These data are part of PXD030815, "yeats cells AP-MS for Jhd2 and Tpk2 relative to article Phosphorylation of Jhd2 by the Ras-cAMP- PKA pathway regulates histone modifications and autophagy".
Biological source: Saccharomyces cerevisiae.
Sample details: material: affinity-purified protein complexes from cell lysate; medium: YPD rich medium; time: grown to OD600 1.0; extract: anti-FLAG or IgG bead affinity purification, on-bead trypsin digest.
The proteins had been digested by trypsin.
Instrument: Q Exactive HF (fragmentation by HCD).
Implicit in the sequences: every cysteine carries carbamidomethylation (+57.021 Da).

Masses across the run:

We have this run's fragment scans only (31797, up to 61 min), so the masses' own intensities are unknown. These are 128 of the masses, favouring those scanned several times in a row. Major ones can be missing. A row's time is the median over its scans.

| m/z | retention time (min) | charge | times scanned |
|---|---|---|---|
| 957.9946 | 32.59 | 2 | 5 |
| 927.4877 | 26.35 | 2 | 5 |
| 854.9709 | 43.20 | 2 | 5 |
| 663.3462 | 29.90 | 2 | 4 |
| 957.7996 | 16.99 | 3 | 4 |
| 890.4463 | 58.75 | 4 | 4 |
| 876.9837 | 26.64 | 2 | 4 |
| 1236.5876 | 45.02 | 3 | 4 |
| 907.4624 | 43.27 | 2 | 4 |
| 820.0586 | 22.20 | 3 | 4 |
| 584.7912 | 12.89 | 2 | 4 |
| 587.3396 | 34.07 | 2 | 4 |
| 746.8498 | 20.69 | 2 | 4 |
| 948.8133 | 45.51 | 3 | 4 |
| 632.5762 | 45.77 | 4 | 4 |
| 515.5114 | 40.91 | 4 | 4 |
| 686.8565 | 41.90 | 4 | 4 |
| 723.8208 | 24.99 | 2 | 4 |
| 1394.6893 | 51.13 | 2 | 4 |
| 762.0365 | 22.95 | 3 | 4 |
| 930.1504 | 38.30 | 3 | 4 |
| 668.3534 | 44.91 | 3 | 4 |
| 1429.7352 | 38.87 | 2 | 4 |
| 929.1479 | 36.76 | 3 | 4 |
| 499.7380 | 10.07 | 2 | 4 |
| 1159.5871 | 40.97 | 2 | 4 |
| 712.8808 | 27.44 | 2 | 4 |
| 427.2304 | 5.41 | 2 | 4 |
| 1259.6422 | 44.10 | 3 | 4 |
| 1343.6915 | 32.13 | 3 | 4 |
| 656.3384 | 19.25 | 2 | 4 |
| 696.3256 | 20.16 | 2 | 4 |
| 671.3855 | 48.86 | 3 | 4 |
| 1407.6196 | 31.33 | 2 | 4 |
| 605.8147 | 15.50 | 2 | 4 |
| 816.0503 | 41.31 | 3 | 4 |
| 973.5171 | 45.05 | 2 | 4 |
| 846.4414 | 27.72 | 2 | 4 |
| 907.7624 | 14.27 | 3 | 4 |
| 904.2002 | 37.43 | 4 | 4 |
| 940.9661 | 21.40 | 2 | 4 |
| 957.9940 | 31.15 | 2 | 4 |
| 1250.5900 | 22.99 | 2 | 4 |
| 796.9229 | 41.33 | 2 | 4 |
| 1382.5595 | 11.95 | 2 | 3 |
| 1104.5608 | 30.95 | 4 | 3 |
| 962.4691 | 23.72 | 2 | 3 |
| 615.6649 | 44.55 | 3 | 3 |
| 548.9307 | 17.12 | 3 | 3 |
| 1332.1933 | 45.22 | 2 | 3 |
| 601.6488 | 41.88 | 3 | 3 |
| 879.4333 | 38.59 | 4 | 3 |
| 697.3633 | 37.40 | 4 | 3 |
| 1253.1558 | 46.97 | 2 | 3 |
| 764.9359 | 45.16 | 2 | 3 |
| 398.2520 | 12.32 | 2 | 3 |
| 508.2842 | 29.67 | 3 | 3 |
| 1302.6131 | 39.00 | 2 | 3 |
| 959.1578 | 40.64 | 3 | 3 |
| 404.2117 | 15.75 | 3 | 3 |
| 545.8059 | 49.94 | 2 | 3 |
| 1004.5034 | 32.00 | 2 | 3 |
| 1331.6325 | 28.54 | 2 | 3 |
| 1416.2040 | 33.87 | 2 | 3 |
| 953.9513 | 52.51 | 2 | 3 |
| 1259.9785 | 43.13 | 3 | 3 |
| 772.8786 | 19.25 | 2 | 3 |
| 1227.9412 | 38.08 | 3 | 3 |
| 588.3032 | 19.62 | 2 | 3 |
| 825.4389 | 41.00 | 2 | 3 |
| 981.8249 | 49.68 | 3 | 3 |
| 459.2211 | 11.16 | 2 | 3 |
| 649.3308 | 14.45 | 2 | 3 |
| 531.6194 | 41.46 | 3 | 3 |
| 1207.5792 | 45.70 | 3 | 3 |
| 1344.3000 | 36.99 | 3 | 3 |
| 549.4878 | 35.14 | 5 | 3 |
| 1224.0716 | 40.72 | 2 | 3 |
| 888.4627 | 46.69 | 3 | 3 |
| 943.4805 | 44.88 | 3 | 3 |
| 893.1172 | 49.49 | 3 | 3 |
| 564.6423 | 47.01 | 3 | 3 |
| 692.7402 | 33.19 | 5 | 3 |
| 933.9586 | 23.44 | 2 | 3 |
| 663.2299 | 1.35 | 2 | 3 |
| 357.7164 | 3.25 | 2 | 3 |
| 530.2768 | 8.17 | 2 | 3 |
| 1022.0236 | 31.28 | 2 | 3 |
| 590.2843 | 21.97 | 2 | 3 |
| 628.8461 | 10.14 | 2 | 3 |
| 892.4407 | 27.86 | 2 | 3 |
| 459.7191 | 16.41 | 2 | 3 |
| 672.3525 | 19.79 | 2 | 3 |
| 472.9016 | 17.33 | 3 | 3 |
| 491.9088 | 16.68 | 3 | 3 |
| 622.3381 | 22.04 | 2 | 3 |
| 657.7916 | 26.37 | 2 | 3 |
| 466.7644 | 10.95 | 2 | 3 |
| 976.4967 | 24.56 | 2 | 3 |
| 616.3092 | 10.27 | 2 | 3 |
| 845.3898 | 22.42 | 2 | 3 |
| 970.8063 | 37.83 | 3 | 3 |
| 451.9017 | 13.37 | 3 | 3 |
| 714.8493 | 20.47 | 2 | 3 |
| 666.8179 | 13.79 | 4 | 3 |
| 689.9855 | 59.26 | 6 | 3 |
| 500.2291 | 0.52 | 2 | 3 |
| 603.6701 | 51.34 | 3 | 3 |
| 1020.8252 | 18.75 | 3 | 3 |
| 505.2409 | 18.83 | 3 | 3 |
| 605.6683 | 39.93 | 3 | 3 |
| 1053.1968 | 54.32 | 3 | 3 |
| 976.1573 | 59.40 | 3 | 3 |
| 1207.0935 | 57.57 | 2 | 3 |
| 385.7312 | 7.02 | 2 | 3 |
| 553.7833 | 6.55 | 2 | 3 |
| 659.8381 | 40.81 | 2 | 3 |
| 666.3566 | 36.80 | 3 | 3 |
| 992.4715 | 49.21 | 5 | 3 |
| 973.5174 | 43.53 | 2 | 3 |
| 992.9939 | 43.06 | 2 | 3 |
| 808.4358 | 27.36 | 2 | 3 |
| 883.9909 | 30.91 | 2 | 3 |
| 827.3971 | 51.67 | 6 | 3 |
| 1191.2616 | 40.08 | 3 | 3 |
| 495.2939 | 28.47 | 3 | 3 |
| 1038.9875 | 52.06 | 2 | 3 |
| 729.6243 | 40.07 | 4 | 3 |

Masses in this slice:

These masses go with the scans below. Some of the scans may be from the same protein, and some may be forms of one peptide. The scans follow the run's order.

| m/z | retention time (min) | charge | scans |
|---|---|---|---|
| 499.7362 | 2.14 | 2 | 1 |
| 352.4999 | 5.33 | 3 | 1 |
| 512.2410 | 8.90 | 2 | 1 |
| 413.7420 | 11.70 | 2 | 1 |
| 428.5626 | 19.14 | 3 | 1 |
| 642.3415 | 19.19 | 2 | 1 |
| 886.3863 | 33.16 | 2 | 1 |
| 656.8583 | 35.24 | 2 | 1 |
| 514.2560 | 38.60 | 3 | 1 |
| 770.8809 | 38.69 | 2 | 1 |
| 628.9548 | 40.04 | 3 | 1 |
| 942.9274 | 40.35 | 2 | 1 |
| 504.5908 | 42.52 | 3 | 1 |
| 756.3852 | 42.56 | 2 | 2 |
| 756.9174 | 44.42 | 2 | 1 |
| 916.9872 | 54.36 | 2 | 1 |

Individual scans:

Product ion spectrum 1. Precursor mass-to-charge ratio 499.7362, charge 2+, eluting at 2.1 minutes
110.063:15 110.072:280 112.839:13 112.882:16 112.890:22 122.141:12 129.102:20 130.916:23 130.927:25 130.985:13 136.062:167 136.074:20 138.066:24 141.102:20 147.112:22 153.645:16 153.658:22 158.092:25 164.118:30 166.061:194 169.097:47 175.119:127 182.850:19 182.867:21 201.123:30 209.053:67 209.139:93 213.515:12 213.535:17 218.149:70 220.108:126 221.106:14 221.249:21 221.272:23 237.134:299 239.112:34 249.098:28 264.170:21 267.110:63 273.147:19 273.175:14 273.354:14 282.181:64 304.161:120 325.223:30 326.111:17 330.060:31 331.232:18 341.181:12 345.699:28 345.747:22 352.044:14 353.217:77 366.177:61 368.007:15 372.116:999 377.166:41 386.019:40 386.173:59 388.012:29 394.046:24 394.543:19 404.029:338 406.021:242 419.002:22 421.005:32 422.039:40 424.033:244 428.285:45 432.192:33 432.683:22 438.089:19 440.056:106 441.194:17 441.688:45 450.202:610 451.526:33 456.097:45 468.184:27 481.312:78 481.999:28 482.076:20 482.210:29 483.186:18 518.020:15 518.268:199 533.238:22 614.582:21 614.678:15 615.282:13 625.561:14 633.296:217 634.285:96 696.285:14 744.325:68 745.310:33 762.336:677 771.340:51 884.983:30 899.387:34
Ions assigned:
mz,ion
762.336,y6
450.202,y7++
237.134,b2
110.072,H immonium
633.296,y5
518.268,y4
175.119,y1
209.139,a2
744.325,y6-H2O
366.177,b3
441.688,y7-NH3++
899.387,y7
745.310,y6-NH3
158.092,y1-NH3
483.186,int HEDT
441.194,y7-H2O++
615.282,y5-H2O
Peptide: VHEDTQNR
Certainty: high, 99%

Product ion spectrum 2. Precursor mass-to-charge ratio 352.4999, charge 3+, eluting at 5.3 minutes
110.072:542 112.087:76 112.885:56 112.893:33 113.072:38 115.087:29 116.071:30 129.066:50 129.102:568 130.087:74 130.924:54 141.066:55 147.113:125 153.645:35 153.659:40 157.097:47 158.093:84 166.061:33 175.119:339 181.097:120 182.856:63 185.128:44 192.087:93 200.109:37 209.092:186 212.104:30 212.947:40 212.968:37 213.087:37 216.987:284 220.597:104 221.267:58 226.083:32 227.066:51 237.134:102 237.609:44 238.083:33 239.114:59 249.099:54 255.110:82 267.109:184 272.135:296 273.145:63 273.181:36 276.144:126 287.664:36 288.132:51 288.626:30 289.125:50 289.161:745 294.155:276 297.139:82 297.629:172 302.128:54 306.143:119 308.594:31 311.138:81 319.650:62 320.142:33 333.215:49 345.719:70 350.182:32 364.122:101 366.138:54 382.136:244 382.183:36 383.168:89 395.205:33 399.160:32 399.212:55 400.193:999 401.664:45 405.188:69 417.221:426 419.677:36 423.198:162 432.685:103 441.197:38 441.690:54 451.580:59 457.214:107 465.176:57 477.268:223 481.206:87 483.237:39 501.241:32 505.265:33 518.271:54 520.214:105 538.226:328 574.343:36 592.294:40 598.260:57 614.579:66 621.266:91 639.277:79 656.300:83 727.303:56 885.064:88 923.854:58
Against scan 1, the neutral mass is about 57.02 Da heavier. Recurring here: scan 1's y1 and y4. Moved by the same mass: that scan's b2 to 294.155 (b3 here), b3 to 423.198 (b4 here).
Ions assigned:
mz,ion
400.193,y3-NH3
289.161,y2
129.102,a2
110.072,H immonium
417.221,y3
175.119,y1
538.226,b5
272.135,y2-NH3
294.155,b3
382.136,int HED
267.109,int HE
423.198,b4
276.144,b3-H2O
520.214,b5-H2O
432.685,b8-NH3++
237.134,int VH
364.122,int HED-H2O
621.266,b6-H2O
481.206,int VHED
158.093,y1-NH3
311.138,b6-H2O++
639.277,b6
112.087,R-NH3 immonium
405.188,b4-H2O
239.114,int HE-CO
399.212,y3-H2O
518.271,y4
441.690,y7-NH3++
249.099,int HE-H2O
157.097,b2
441.197,b8++
320.142,b6++
395.205,a4
501.241,y4-NH3
212.104,b4++
Peptide: GVHEDTQNR
Certainty: high, 99%

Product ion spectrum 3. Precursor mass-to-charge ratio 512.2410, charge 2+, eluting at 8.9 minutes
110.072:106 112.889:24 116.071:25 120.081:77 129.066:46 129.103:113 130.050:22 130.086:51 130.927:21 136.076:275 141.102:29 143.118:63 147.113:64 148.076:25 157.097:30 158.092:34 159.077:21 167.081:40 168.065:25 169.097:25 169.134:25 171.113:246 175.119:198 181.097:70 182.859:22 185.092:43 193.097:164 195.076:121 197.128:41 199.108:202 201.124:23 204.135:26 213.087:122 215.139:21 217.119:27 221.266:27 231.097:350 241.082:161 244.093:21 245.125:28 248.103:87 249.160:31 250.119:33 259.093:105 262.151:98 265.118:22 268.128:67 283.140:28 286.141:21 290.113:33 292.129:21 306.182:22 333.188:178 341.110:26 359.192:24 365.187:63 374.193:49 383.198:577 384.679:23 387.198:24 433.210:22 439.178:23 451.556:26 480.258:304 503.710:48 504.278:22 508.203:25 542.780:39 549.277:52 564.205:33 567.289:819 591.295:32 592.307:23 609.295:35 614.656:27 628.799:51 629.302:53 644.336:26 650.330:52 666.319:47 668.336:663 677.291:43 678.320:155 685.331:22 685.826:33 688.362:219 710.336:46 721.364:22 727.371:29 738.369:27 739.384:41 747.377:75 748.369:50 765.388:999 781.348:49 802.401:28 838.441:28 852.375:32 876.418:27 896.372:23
Ions assigned:
mz,ion
765.388,y7
567.289,y5
668.336,y6
383.198,y7++
231.097,a2
480.258,y4
171.113,int PT-CO
199.108,int PT
175.119,y1
333.188,y3
241.082,b2-H2O
259.093,b2
262.151,y2
120.081,F immonium
747.377,y7-H2O
181.097,int PT-H2O
268.128,int PTS-H2O
549.277,y5-H2O
650.330,y6-H2O
748.369,y7-NH3
374.193,y7-H2O++
158.092,y1-NH3
245.125,y2-NH3
876.418,y8-H2O
439.178,b4-H2O
433.210,int PTSF
286.141,int PTS
159.077,int AS
Peptide: EEPTSFASR
Certainty: high, 99%

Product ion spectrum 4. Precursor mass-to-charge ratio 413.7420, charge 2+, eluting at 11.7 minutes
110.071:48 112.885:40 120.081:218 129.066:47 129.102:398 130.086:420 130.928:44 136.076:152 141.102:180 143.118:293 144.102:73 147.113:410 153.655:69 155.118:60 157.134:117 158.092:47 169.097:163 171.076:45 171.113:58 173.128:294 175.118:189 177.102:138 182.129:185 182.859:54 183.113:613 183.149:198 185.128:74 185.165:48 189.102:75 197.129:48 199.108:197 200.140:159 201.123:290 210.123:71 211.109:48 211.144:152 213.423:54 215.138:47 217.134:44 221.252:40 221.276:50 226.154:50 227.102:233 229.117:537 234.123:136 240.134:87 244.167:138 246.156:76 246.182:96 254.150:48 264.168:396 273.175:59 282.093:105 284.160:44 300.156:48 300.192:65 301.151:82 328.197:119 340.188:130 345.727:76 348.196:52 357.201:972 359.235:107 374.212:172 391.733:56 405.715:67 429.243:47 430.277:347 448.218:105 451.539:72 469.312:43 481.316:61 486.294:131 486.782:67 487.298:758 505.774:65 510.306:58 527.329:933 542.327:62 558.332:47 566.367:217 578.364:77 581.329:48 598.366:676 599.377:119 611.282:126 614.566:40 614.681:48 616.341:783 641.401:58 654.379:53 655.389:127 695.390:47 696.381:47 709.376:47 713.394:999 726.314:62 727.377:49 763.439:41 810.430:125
Ions assigned:
mz,ion
713.394,y7
357.201,y7++
527.329,y5
598.366,y6
229.117,b2
264.168,y5++
430.277,y4
201.123,a2
175.118,y1
240.134,int APA
510.306,y5-NH3
348.196,y7-H2O++
211.109,b2-H2O
300.156,b3
695.390,y7-H2O
158.092,y1-NH3
Peptide: LDAPAAIR
Certainty: high, 99%

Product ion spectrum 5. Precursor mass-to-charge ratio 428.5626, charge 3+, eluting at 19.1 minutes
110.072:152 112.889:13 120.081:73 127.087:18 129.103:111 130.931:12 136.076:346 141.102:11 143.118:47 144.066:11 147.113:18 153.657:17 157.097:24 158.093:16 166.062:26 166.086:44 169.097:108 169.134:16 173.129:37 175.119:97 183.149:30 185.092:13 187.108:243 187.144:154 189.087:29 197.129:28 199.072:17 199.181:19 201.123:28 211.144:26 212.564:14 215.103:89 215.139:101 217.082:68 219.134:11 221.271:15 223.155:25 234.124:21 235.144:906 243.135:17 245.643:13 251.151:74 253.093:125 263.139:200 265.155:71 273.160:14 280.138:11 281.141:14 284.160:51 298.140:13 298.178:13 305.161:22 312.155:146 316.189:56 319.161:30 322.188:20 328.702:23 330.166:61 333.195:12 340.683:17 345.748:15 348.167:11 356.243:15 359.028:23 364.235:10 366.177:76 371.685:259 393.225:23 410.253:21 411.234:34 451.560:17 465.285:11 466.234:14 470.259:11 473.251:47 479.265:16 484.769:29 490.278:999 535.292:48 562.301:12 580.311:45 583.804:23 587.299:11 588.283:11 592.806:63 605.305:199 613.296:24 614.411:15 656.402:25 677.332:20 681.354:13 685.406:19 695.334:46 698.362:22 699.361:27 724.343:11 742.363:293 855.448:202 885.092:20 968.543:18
Ions assigned:
mz,ion
490.278,y4
742.363,y6
371.685,y6++
187.108,a2
855.448,y7
605.305,y5
187.144,int TI-CO
110.072,H immonium
312.155,int DTI-H2O
253.093,int HD
169.097,int PA
215.139,int TI
175.119,y1
215.103,b2
366.177,int LHD
251.151,int LH
120.081,F immonium
217.082,int DT
592.806,y10++
330.166,int DTI
535.292,y9++
473.251,y4-NH3
484.769,y8++
189.087,int DT-CO
197.129,int TI-H2O
223.155,int LH-CO
583.804,y10-H2O++
393.225,y3
305.161,y2-NH3
322.188,y2
199.072,int DT-H2O
158.093,y1-NH3
479.265,int ILHD
245.643,y4++
298.140,b3-H2O
465.285,int TILH
588.283,y5-NH3
141.102,int PA-CO
587.299,y5-H2O
364.235,int ILH
Peptide: VDTILHDPAFR
Certainty: high, 99%

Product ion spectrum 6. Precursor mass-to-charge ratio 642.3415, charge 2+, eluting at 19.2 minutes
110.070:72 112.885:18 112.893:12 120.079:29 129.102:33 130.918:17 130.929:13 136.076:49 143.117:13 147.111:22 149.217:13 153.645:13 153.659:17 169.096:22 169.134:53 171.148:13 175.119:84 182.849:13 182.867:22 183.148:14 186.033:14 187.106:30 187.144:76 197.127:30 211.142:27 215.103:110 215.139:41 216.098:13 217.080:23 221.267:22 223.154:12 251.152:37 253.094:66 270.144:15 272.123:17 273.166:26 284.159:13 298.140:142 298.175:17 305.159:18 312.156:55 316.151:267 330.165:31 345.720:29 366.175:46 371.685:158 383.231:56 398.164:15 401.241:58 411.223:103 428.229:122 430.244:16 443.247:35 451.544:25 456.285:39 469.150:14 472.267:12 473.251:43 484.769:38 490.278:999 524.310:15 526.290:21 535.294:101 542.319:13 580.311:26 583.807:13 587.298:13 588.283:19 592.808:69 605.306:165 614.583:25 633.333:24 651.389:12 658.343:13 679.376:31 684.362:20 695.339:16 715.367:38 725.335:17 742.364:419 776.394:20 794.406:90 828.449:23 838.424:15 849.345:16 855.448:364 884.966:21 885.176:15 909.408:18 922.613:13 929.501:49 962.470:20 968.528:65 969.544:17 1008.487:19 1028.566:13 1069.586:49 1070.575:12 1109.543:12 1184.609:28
Same neutral mass as scan 5, in a different charge state and at about the same time. Shared peaks include that scan's y4, y5, y6, y6++, y7, y8++, y9++ and y10++.
Ions assigned:
mz,ion
490.278,y4
742.364,y6
855.448,y7
316.151,b3
605.306,y5
371.685,y6++
298.140,b3-H2O
428.229,y7++
215.103,b2
411.223,b4-H2O
535.294,y9++
794.406,b7
175.119,y1
187.144,int TI-CO
110.070,H immonium
592.808,y10++
253.094,int HD
968.528,y8
312.156,int DTI-H2O
1069.586,y9
366.175,int LHD
473.251,y4-NH3
215.139,int TI
484.769,y8++
251.152,int LH
443.247,int DTIL
679.376,b6
330.165,int DTI
197.127,int TI-H2O
187.106,a2
120.079,F immonium
1184.609,y10
633.333,parent-H2O++
217.080,int DT
169.096,int PA
526.290,y9-H2O++
776.394,b7-H2O
588.283,y5-NH3
305.159,y2-NH3
725.335,y6-NH3
838.424,y7-NH3
524.310,b5-H2O
583.807,y10-H2O++
542.319,b5
587.298,y5-H2O
223.154,int LH-CO
472.267,y4-H2O
Peptide: VDTILHDPAFR
Certainty: high, 99%

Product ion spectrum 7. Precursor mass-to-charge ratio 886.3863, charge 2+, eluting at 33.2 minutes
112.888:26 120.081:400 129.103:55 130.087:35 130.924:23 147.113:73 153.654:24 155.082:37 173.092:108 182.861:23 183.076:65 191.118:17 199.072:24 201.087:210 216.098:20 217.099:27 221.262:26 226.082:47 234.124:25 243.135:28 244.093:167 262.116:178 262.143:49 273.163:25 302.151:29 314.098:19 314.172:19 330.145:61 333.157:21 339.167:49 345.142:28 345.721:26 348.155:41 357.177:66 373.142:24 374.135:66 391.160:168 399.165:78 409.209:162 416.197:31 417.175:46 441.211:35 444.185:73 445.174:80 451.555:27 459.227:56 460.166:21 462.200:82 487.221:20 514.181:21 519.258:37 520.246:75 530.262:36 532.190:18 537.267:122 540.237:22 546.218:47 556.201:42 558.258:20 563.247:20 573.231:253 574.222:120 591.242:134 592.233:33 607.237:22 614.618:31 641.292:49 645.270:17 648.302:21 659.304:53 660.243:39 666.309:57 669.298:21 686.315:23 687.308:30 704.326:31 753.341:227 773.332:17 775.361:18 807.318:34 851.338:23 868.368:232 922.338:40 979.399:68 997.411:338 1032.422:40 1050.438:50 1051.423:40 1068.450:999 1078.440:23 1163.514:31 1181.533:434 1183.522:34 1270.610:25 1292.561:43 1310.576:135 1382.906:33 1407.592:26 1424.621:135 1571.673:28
Ions assigned:
mz,ion
1068.450,y9
1181.533,y10
120.081,F immonium
997.411,y8
573.231,b5-H2O
868.368,y7
753.341,y6
201.087,b2
391.160,int FNE
244.093,int NE
409.209,y3
1310.576,y11
1424.621,y12
591.242,b5
537.267,y4
173.092,a2
462.200,b4
445.174,b4-NH3
520.246,y4-NH3
444.185,b4-H2O
147.113,y1
979.399,y8-H2O
357.177,int NEI
183.076,b2-H2O
330.145,b3-H2O
666.309,y5
129.103,y1-H2O
1050.438,y9-H2O
262.143,y2
339.167,int NEI-H2O
226.082,int NE-H2O
1292.561,y11-H2O
348.155,b3
1051.423,y9-NH3
519.258,y4-H2O
130.087,y1-NH3
704.326,b6
1163.514,y10-H2O
345.142,int SEQ
243.135,int EI
1407.592,y12-NH3
851.338,y7-NH3
686.315,b6-H2O
648.302,y5-H2O
333.157,int AFN
460.166,int DSEQ
563.247,a5
216.098,int NE-CO
314.172,int EIA
775.361,b7
Peptide: EAFNEIAEDSEQFDK
Certainty: high, 99%

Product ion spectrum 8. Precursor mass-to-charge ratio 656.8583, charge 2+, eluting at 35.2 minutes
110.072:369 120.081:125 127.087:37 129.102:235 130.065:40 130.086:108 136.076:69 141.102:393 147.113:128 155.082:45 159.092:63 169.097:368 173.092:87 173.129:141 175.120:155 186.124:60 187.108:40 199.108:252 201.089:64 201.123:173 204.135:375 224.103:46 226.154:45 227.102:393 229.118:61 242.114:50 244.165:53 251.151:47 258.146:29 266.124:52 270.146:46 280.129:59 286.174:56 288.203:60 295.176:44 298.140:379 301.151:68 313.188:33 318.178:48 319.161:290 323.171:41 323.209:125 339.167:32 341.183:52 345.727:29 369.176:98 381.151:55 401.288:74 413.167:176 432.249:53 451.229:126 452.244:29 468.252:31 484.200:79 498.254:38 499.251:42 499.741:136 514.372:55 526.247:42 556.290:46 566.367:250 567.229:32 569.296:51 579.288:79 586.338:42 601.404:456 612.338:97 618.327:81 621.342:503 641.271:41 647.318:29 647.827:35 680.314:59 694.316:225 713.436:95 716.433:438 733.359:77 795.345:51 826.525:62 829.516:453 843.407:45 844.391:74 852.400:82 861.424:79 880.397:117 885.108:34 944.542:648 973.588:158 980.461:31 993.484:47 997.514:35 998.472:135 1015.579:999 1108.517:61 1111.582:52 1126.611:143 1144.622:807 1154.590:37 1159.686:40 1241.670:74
Ions assigned:
mz,ion
1015.579,y9
1144.622,y10
944.542,y8
621.342,y11++
601.404,y5
829.516,y7
716.433,y6
227.102,int PE
141.102,a2
298.140,b3
169.097,b2
199.108,int PE-CO
413.167,int PEAD
201.123,int SL
175.120,y1
1126.611,y10-H2O
173.129,int SL-CO
369.176,b4
612.338,y11-H2O++
173.092,int EA-CO
484.200,b5
401.288,y3
1241.670,y11
201.089,int EA
229.118,int DL
288.203,y2
280.129,b3-H2O
514.372,y4
341.183,a4
270.146,a3
526.247,int PEADL
Peptide: APEADLDSLIIR
Certainty: high, 99%

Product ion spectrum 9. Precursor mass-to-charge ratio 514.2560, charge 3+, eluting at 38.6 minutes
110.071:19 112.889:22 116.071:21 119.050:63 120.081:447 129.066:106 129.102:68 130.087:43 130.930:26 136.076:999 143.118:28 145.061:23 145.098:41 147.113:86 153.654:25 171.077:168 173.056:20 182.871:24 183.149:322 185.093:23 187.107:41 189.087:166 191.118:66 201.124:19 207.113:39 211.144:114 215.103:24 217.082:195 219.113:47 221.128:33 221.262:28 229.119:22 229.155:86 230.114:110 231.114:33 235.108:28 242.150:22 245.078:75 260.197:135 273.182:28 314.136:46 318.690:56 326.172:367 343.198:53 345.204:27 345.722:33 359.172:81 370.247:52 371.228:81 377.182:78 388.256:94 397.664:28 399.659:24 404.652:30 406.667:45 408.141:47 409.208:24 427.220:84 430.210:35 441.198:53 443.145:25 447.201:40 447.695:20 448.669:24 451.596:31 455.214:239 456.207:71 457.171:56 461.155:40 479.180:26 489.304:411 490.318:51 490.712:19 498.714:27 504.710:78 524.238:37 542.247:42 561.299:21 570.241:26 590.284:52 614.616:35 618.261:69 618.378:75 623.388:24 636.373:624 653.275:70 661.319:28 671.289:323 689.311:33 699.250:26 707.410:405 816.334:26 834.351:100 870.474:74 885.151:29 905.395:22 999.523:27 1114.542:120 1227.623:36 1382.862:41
Ions assigned:
mz,ion
136.076,Y immonium
636.373,y5
120.081,F immonium
489.304,y4
707.410,y6
326.172,int DPI
671.289,b6
183.149,int PI-CO
455.214,int PIDE
217.082,b2
189.087,a2
260.197,y2
1114.542,y9
211.144,int PI
230.114,int TQ
834.351,b7
388.256,y3
147.113,y1
427.220,b4
359.172,int FTQ-H2O
371.228,y3-NH3
377.182,int FTQ
245.078,int DE
870.474,y7
653.275,b6-H2O
129.102,y1-H2O
191.118,int AF-CO
318.690,y5++
343.198,int TQL
441.198,int DPID
370.247,y3-H2O
408.141,int DEY
219.113,int AF
314.136,b3
130.087,y1-NH3
542.247,b5
207.113,int YA-CO
524.238,b5-H2O
1227.623,y10
689.311,int PIDEYA
235.108,int YA
345.204,y6-H2O++
999.523,y8
479.180,int DEYA
409.208,b4-H2O
905.395,b8
229.119,int ID
242.150,int QL
201.124,int ID-CO
Peptide: TDPIDEYAFTQLK
Certainty: high, 99%

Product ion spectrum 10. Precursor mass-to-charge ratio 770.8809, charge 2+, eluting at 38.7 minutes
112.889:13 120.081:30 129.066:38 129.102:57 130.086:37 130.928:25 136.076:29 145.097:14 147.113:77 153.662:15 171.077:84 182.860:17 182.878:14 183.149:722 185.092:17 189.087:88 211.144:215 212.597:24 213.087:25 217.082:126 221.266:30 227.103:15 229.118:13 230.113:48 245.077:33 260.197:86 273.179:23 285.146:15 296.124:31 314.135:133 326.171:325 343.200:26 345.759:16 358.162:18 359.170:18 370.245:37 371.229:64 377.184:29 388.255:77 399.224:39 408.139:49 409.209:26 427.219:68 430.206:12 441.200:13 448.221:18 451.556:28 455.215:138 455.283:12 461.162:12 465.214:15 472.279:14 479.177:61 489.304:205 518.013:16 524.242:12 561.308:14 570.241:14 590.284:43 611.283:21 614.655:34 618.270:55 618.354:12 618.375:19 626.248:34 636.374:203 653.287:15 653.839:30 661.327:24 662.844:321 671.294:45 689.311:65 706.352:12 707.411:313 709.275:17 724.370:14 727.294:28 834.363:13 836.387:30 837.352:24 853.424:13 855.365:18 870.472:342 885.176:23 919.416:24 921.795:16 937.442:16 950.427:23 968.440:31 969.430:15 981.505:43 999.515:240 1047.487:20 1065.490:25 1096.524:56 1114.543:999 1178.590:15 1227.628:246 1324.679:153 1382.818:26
Same neutral mass as scan 9, at another charge and at about the same time. Shared peaks include scan 9's y3, y4, y5, y6, y7, y8, y9 and y10.
Ions assigned:
mz,ion
1114.543,y9
183.149,int PI-CO
870.472,y7
326.171,int DPI
662.844,y11++
707.411,y6
1227.628,y10
999.515,y8
211.144,int PI
489.304,y4
636.374,y5
1324.679,y11
455.215,int PIDE
314.135,b3
217.082,b2
189.087,a2
260.197,y2
147.113,y1
388.255,y3
427.219,b4
689.311,int PIDEYA
371.229,y3-NH3
479.177,int DEYA
129.102,y1-H2O
1096.524,y9-H2O
408.139,int DEY
230.113,int TQ
671.294,b6
981.505,y8-H2O
399.224,a4
370.245,y3-H2O
130.086,y1-NH3
245.077,int DE
296.124,b3-H2O
653.839,y11-H2O++
120.081,F immonium
377.184,int FTQ
136.076,Y immonium
409.209,b4-H2O
343.200,int TQL
213.087,int DP
359.170,int FTQ-H2O
358.162,int IDE
448.221,int AFTQ
185.092,int DP-CO
472.279,y4-NH3
229.118,int ID
441.200,int DPID
Peptide: TDPIDEYAFTQLK
Certainty: high, 99%

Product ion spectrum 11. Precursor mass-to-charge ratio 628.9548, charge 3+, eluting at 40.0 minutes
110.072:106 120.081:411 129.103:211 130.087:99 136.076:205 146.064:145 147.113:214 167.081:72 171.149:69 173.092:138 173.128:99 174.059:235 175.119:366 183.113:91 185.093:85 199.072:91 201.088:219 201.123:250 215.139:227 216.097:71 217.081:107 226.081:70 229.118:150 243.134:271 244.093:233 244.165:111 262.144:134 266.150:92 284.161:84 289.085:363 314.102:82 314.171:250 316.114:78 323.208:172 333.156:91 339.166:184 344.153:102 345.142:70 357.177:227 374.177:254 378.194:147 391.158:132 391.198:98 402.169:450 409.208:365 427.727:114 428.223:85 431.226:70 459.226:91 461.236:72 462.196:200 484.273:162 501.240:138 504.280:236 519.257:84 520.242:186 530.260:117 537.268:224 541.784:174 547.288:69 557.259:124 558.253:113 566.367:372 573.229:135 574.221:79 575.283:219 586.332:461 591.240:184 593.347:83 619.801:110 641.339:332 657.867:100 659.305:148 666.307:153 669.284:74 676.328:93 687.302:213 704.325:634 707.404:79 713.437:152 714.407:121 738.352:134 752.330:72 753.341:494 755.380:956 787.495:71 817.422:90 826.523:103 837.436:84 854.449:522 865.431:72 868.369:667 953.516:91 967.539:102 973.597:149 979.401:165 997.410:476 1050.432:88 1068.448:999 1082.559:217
Against scan 7, the neutral mass is about 113.08 Da heavier. The peaks in common include scan 7's y1, y3, y4, y5, y6, y7, y8 and y9. Moved by the same mass: that scan's b2 to 314.171 (b3 here), b3 to 461.236 (b4 here), b4 to 575.283 (b5 here), b5 to 704.325 (b6 here).
Ions assigned:
mz,ion
1068.448,y9
868.369,y7
704.325,b6
753.341,y6
997.410,y8
120.081,F immonium
409.208,y3
243.134,b2
314.171,b3
357.177,int NEI
215.139,a2
537.268,y4
575.283,b5
147.113,y1
687.302,b6-NH3
129.103,y1-H2O
462.196,int EAFN
520.242,y4-NH3
339.166,int NEI-H2O
979.401,y8-H2O
666.307,y5
391.158,int FNE
558.253,b5-NH3
130.087,y1-NH3
391.198,y3-H2O
676.328,a6
333.156,int AFN
1050.432,y9-H2O
519.257,y4-H2O
316.114,int AED
461.236,b4
345.142,int SEQ
547.288,a5
Peptide: IEAFNEIAEDSEQFDK
Certainty: high, 99%

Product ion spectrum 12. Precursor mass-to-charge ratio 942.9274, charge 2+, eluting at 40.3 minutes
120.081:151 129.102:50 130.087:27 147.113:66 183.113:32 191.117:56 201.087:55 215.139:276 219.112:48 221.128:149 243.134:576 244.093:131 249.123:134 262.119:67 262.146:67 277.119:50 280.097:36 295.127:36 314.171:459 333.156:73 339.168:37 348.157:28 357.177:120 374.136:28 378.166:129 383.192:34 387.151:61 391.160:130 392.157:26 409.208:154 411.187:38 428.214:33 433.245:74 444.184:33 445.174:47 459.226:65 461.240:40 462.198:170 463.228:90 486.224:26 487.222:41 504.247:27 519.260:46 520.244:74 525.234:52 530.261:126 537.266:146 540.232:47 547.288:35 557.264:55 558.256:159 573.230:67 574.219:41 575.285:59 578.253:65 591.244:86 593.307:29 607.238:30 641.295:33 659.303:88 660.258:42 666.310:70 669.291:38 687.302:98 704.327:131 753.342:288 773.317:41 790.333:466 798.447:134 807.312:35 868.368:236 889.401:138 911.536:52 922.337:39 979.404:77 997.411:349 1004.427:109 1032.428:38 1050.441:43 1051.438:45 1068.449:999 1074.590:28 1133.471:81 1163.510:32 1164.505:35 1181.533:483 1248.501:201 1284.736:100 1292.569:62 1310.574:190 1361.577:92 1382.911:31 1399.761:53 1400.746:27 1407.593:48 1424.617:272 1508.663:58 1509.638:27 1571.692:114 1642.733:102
Same neutral mass as scan 11, at another charge and at about the same time. Shared peaks include that scan's y1, y3, y4, y5, y6, y7, y8 and y9.
Ions assigned:
mz,ion
1068.449,y9
243.134,b2
1181.533,y10
314.171,b3
997.411,y8
753.342,y6
215.139,a2
1424.617,y12
868.368,y7
1310.574,y11
462.198,int EAFN
558.256,b5-NH3
409.208,y3
120.081,F immonium
537.266,y4
704.327,b6
244.093,int NE
391.160,int FNE
357.177,int NEI
1571.692,y13
1642.733,y14
687.302,b6-NH3
979.404,y8-H2O
433.245,a4
520.244,y4-NH3
333.156,int AFN
666.310,y5
262.119,int FN
147.113,y1
1292.569,y11-H2O
575.285,b5
191.117,int AF-CO
201.087,int EA
129.102,y1-H2O
1407.593,y12-NH3
219.112,int AF
519.260,y4-H2O
1051.438,y9-H2O isotope
1050.441,y9-H2O
461.240,b4
339.168,int NEI-H2O
547.288,a5
1164.505,y10-NH3
428.214,int NEIA
348.157,int EAF
504.247,int FNEI
130.087,y1-NH3
Peptide: IEAFNEIAEDSEQFDK
Certainty: high, 99%

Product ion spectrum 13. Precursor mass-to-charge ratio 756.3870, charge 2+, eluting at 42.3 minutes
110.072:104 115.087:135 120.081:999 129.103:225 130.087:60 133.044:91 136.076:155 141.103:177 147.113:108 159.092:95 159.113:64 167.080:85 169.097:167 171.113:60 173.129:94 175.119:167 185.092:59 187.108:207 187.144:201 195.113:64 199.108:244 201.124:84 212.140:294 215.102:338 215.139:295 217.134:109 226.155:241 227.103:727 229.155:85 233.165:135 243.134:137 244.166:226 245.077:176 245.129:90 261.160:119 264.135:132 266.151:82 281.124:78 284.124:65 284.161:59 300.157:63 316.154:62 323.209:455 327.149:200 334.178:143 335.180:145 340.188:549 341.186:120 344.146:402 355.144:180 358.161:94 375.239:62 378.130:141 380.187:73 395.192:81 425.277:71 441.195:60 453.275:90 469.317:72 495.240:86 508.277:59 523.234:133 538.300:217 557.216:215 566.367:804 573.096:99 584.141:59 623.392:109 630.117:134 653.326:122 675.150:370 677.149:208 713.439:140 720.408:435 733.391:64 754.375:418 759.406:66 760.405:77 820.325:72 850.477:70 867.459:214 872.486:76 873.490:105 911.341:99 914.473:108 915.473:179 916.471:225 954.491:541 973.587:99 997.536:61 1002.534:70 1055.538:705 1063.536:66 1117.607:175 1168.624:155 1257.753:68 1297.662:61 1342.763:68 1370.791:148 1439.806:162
Ions assigned:
mz,ion
1055.538,y9
954.491,y8
754.375,y6
344.146,b3
215.102,b2
538.300,y4
867.459,y7
187.108,a2
175.119,y1
136.076,Y immonium
1168.624,y10
653.326,y5
358.161,int DEL
375.239,y3
316.154,a3
1297.662,y11
Peptide: VDELTSLTDYVTR
Certainty: fairly high, 90%

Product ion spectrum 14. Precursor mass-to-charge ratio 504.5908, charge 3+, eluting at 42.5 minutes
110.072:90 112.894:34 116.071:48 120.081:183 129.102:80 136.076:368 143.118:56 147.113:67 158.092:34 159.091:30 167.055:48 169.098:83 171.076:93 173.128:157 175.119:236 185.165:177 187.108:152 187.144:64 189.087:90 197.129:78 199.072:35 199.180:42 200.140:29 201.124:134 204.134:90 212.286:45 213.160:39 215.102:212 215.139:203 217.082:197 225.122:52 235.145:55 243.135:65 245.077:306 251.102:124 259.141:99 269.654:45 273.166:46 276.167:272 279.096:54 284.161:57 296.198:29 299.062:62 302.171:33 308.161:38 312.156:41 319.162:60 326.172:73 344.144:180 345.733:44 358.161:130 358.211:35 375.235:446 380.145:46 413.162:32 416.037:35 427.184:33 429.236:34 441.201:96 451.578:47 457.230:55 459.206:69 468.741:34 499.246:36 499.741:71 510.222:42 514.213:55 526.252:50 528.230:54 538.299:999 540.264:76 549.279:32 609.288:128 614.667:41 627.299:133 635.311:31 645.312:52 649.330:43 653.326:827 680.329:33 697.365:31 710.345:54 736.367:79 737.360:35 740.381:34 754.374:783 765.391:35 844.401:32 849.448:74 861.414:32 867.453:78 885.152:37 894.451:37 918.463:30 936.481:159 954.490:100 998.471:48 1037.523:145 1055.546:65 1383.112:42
Same neutral mass as scan 13, in a different charge state and at about the same time. Recurring here: scan 13's y1, y3, y4, y5, y6, y7, y8 and y9.
Ions assigned:
mz,ion
538.299,y4
653.326,y5
754.374,y6
375.235,y3
136.076,Y immonium
245.077,int DE
276.167,y2
175.119,y1
215.102,b2
215.139,int LT
217.082,int TD
344.144,b3
936.481,y8-H2O
173.128,int SL-CO
187.108,a2
1037.523,y9-H2O
201.124,int SL
627.299,b6-H2O
358.161,int DEL
251.102,int DY-CO
954.490,y8
259.141,y2-NH3
171.076,int TS-H2O
189.087,int TS
736.367,y6-H2O
197.129,int LT-H2O
867.453,y7
540.264,b5-H2O
849.448,y7-H2O
459.206,int DELT
1055.546,y9
243.135,int EL
187.144,int LT-CO
284.161,int LTS-H2O
457.230,b4
279.096,int DY
225.122,int EL-H2O
645.312,b6
380.145,int TDY
269.654,y4++
649.330,y11++
199.072,int TD-H2O
358.211,y3-NH3
158.092,y1-NH3
429.236,a4
740.381,b7-H2O
468.741,y8-H2O++
302.171,int LTS
635.311,y5-H2O
Peptide: VDELTSLTDYVTR
Certainty: high, 99%

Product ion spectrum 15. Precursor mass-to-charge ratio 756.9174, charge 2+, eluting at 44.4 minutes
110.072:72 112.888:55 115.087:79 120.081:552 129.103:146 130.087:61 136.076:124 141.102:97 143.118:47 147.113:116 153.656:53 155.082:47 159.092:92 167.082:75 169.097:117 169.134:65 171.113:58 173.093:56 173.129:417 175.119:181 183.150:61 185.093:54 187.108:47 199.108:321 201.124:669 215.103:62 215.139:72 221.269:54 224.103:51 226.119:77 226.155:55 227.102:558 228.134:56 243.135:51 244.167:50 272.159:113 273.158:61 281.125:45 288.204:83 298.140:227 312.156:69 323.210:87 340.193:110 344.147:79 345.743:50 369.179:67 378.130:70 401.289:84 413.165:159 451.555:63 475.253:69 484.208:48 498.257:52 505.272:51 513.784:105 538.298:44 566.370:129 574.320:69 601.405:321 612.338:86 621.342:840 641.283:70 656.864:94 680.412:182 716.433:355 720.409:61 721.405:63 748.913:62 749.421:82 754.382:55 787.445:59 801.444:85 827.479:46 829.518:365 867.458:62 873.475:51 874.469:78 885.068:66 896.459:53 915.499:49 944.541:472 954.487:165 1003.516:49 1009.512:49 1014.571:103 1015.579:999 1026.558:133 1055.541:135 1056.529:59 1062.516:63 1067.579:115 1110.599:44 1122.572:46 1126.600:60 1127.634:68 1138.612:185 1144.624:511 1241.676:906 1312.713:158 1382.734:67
Against scan 8, this peptide measures about 200.12 Da heavier. Shared peaks include scan 8's y5, y6, y7, y8, y9, y10, y11 and y11++. Moved by the same mass: scan 8's b3 to 498.257 (b5 here).
Ions assigned:
mz,ion
1015.579,y9
1241.676,y11
621.342,y11++
201.124,b2
227.102,int PE
1144.624,y10
944.541,y8
173.129,a2
829.518,y7
716.433,y6
199.108,int PE-CO
601.405,y5
298.140,int APE
175.119,y1
413.165,int PEAD
1312.713,y12
169.097,int AP
272.159,b3
141.102,int AP-CO
656.864,y12++
612.338,y11-H2O++
401.289,y3
288.204,y2
344.147,int DLD
641.283,int PEADLD
369.179,int APEA
498.257,b5
244.167,a3
Peptide: SLAPEADLDSLIIR
Certainty: high, 99%

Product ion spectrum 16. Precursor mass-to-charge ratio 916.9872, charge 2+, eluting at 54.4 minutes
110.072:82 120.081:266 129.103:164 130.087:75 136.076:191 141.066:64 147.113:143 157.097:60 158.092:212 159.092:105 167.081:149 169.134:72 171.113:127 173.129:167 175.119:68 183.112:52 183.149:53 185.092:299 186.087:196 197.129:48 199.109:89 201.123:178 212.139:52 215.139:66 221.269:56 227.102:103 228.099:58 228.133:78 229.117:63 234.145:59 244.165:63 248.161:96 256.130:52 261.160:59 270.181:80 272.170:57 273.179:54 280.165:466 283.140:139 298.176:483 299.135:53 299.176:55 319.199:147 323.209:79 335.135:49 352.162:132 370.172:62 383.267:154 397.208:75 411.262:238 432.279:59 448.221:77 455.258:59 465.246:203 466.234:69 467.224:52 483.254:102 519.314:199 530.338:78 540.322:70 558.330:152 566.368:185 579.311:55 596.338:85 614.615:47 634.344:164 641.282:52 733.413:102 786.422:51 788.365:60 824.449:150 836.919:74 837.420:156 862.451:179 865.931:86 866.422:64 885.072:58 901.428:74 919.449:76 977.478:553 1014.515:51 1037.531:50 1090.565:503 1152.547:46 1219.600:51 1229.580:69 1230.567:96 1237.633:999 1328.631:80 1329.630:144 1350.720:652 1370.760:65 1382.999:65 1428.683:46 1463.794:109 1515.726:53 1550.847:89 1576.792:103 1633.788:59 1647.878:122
Ions assigned:
mz,ion
1237.633,y11
1350.720,y12
977.478,y9
1090.565,y10
298.176,int PSI
280.165,int PSI-H2O
185.092,int PS
120.081,F immonium
411.262,int PSII
158.092,a2
465.246,b5-H2O
519.314,y5
186.087,b2
862.451,y8
201.123,int SI
173.129,int SI-CO
634.344,y6
129.103,y1-H2O
558.330,int PSIIF
824.449,y15++
167.081,int PS-H2O
319.199,y3
147.113,y1
283.140,b3
352.162,b4-H2O
1647.878,y15
1463.794,y13
483.254,b5
733.413,y7
248.161,y2
1550.847,y14
596.338,b6
130.087,y1-NH3
466.234,b5-NH3
229.117,int ID
370.172,b4
157.097,int PS-CO
455.258,a5
261.160,int IF
432.279,y4
579.311,b6-NH3
256.130,int APS
183.112,int SI-H2O
1219.600,y11-H2O
Peptide: NAPSIIFIDEVDSIATK
Certainty: high, 99%

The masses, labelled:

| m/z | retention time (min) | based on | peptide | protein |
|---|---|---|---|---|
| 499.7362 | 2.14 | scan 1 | VHEDTQNR | HSC82 (or a close relative) |
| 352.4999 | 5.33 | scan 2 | GVHEDTQNR | HSC82 (or a close relative) |
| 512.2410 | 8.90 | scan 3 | EEPTSFASR | HSC82 |
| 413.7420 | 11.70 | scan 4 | LDAPAAIR | HSC82 (or a close relative) |
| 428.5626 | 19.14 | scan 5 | VDTILHDPAFR | CPS1 |
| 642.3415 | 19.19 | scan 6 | VDTILHDPAFR | CPS1 |
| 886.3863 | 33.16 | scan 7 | EAFNEIAEDSEQFDK | HSC82 |
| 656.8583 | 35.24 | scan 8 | APEADLDSLIIR | RPT3 |
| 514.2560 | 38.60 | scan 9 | TDPIDEYAFTQLK | HSC82 (or a close relative) |
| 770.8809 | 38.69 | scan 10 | TDPIDEYAFTQLK | HSC82 (or a close relative) |
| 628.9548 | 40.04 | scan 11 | IEAFNEIAEDSEQFDK | HSC82 |
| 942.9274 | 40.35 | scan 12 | IEAFNEIAEDSEQFDK | HSC82 |
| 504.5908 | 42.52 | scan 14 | VDELTSLTDYVTR | HSC82 (or a close relative) |
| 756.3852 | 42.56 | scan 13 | VDELTSLTDYVTR | HSC82 (or a close relative) |
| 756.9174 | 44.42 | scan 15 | SLAPEADLDSLIIR | RPT3 |
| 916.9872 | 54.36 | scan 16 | NAPSIIFIDEVDSIATK | RPT3 |

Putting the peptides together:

- Scans 1, 2, 3, 4, 7, 9, 10, 11, 12, 13 and 14: 8 peptides of ATP-dependent molecular chaperone HSC82 (HSC82, P15108). These scans cover residues 397-412, 424-432, 447-459, 498-510, 568-575 and 655-663 of its 705 residues. 5 of the peptides could also come from a close relative.
- Scans 8, 15 and 16: 3 peptides of 26S proteasome regulatory subunit 6B homolog (RPT3, P33298). These scans cover residues 264-280 and 361-374 of its 428 residues.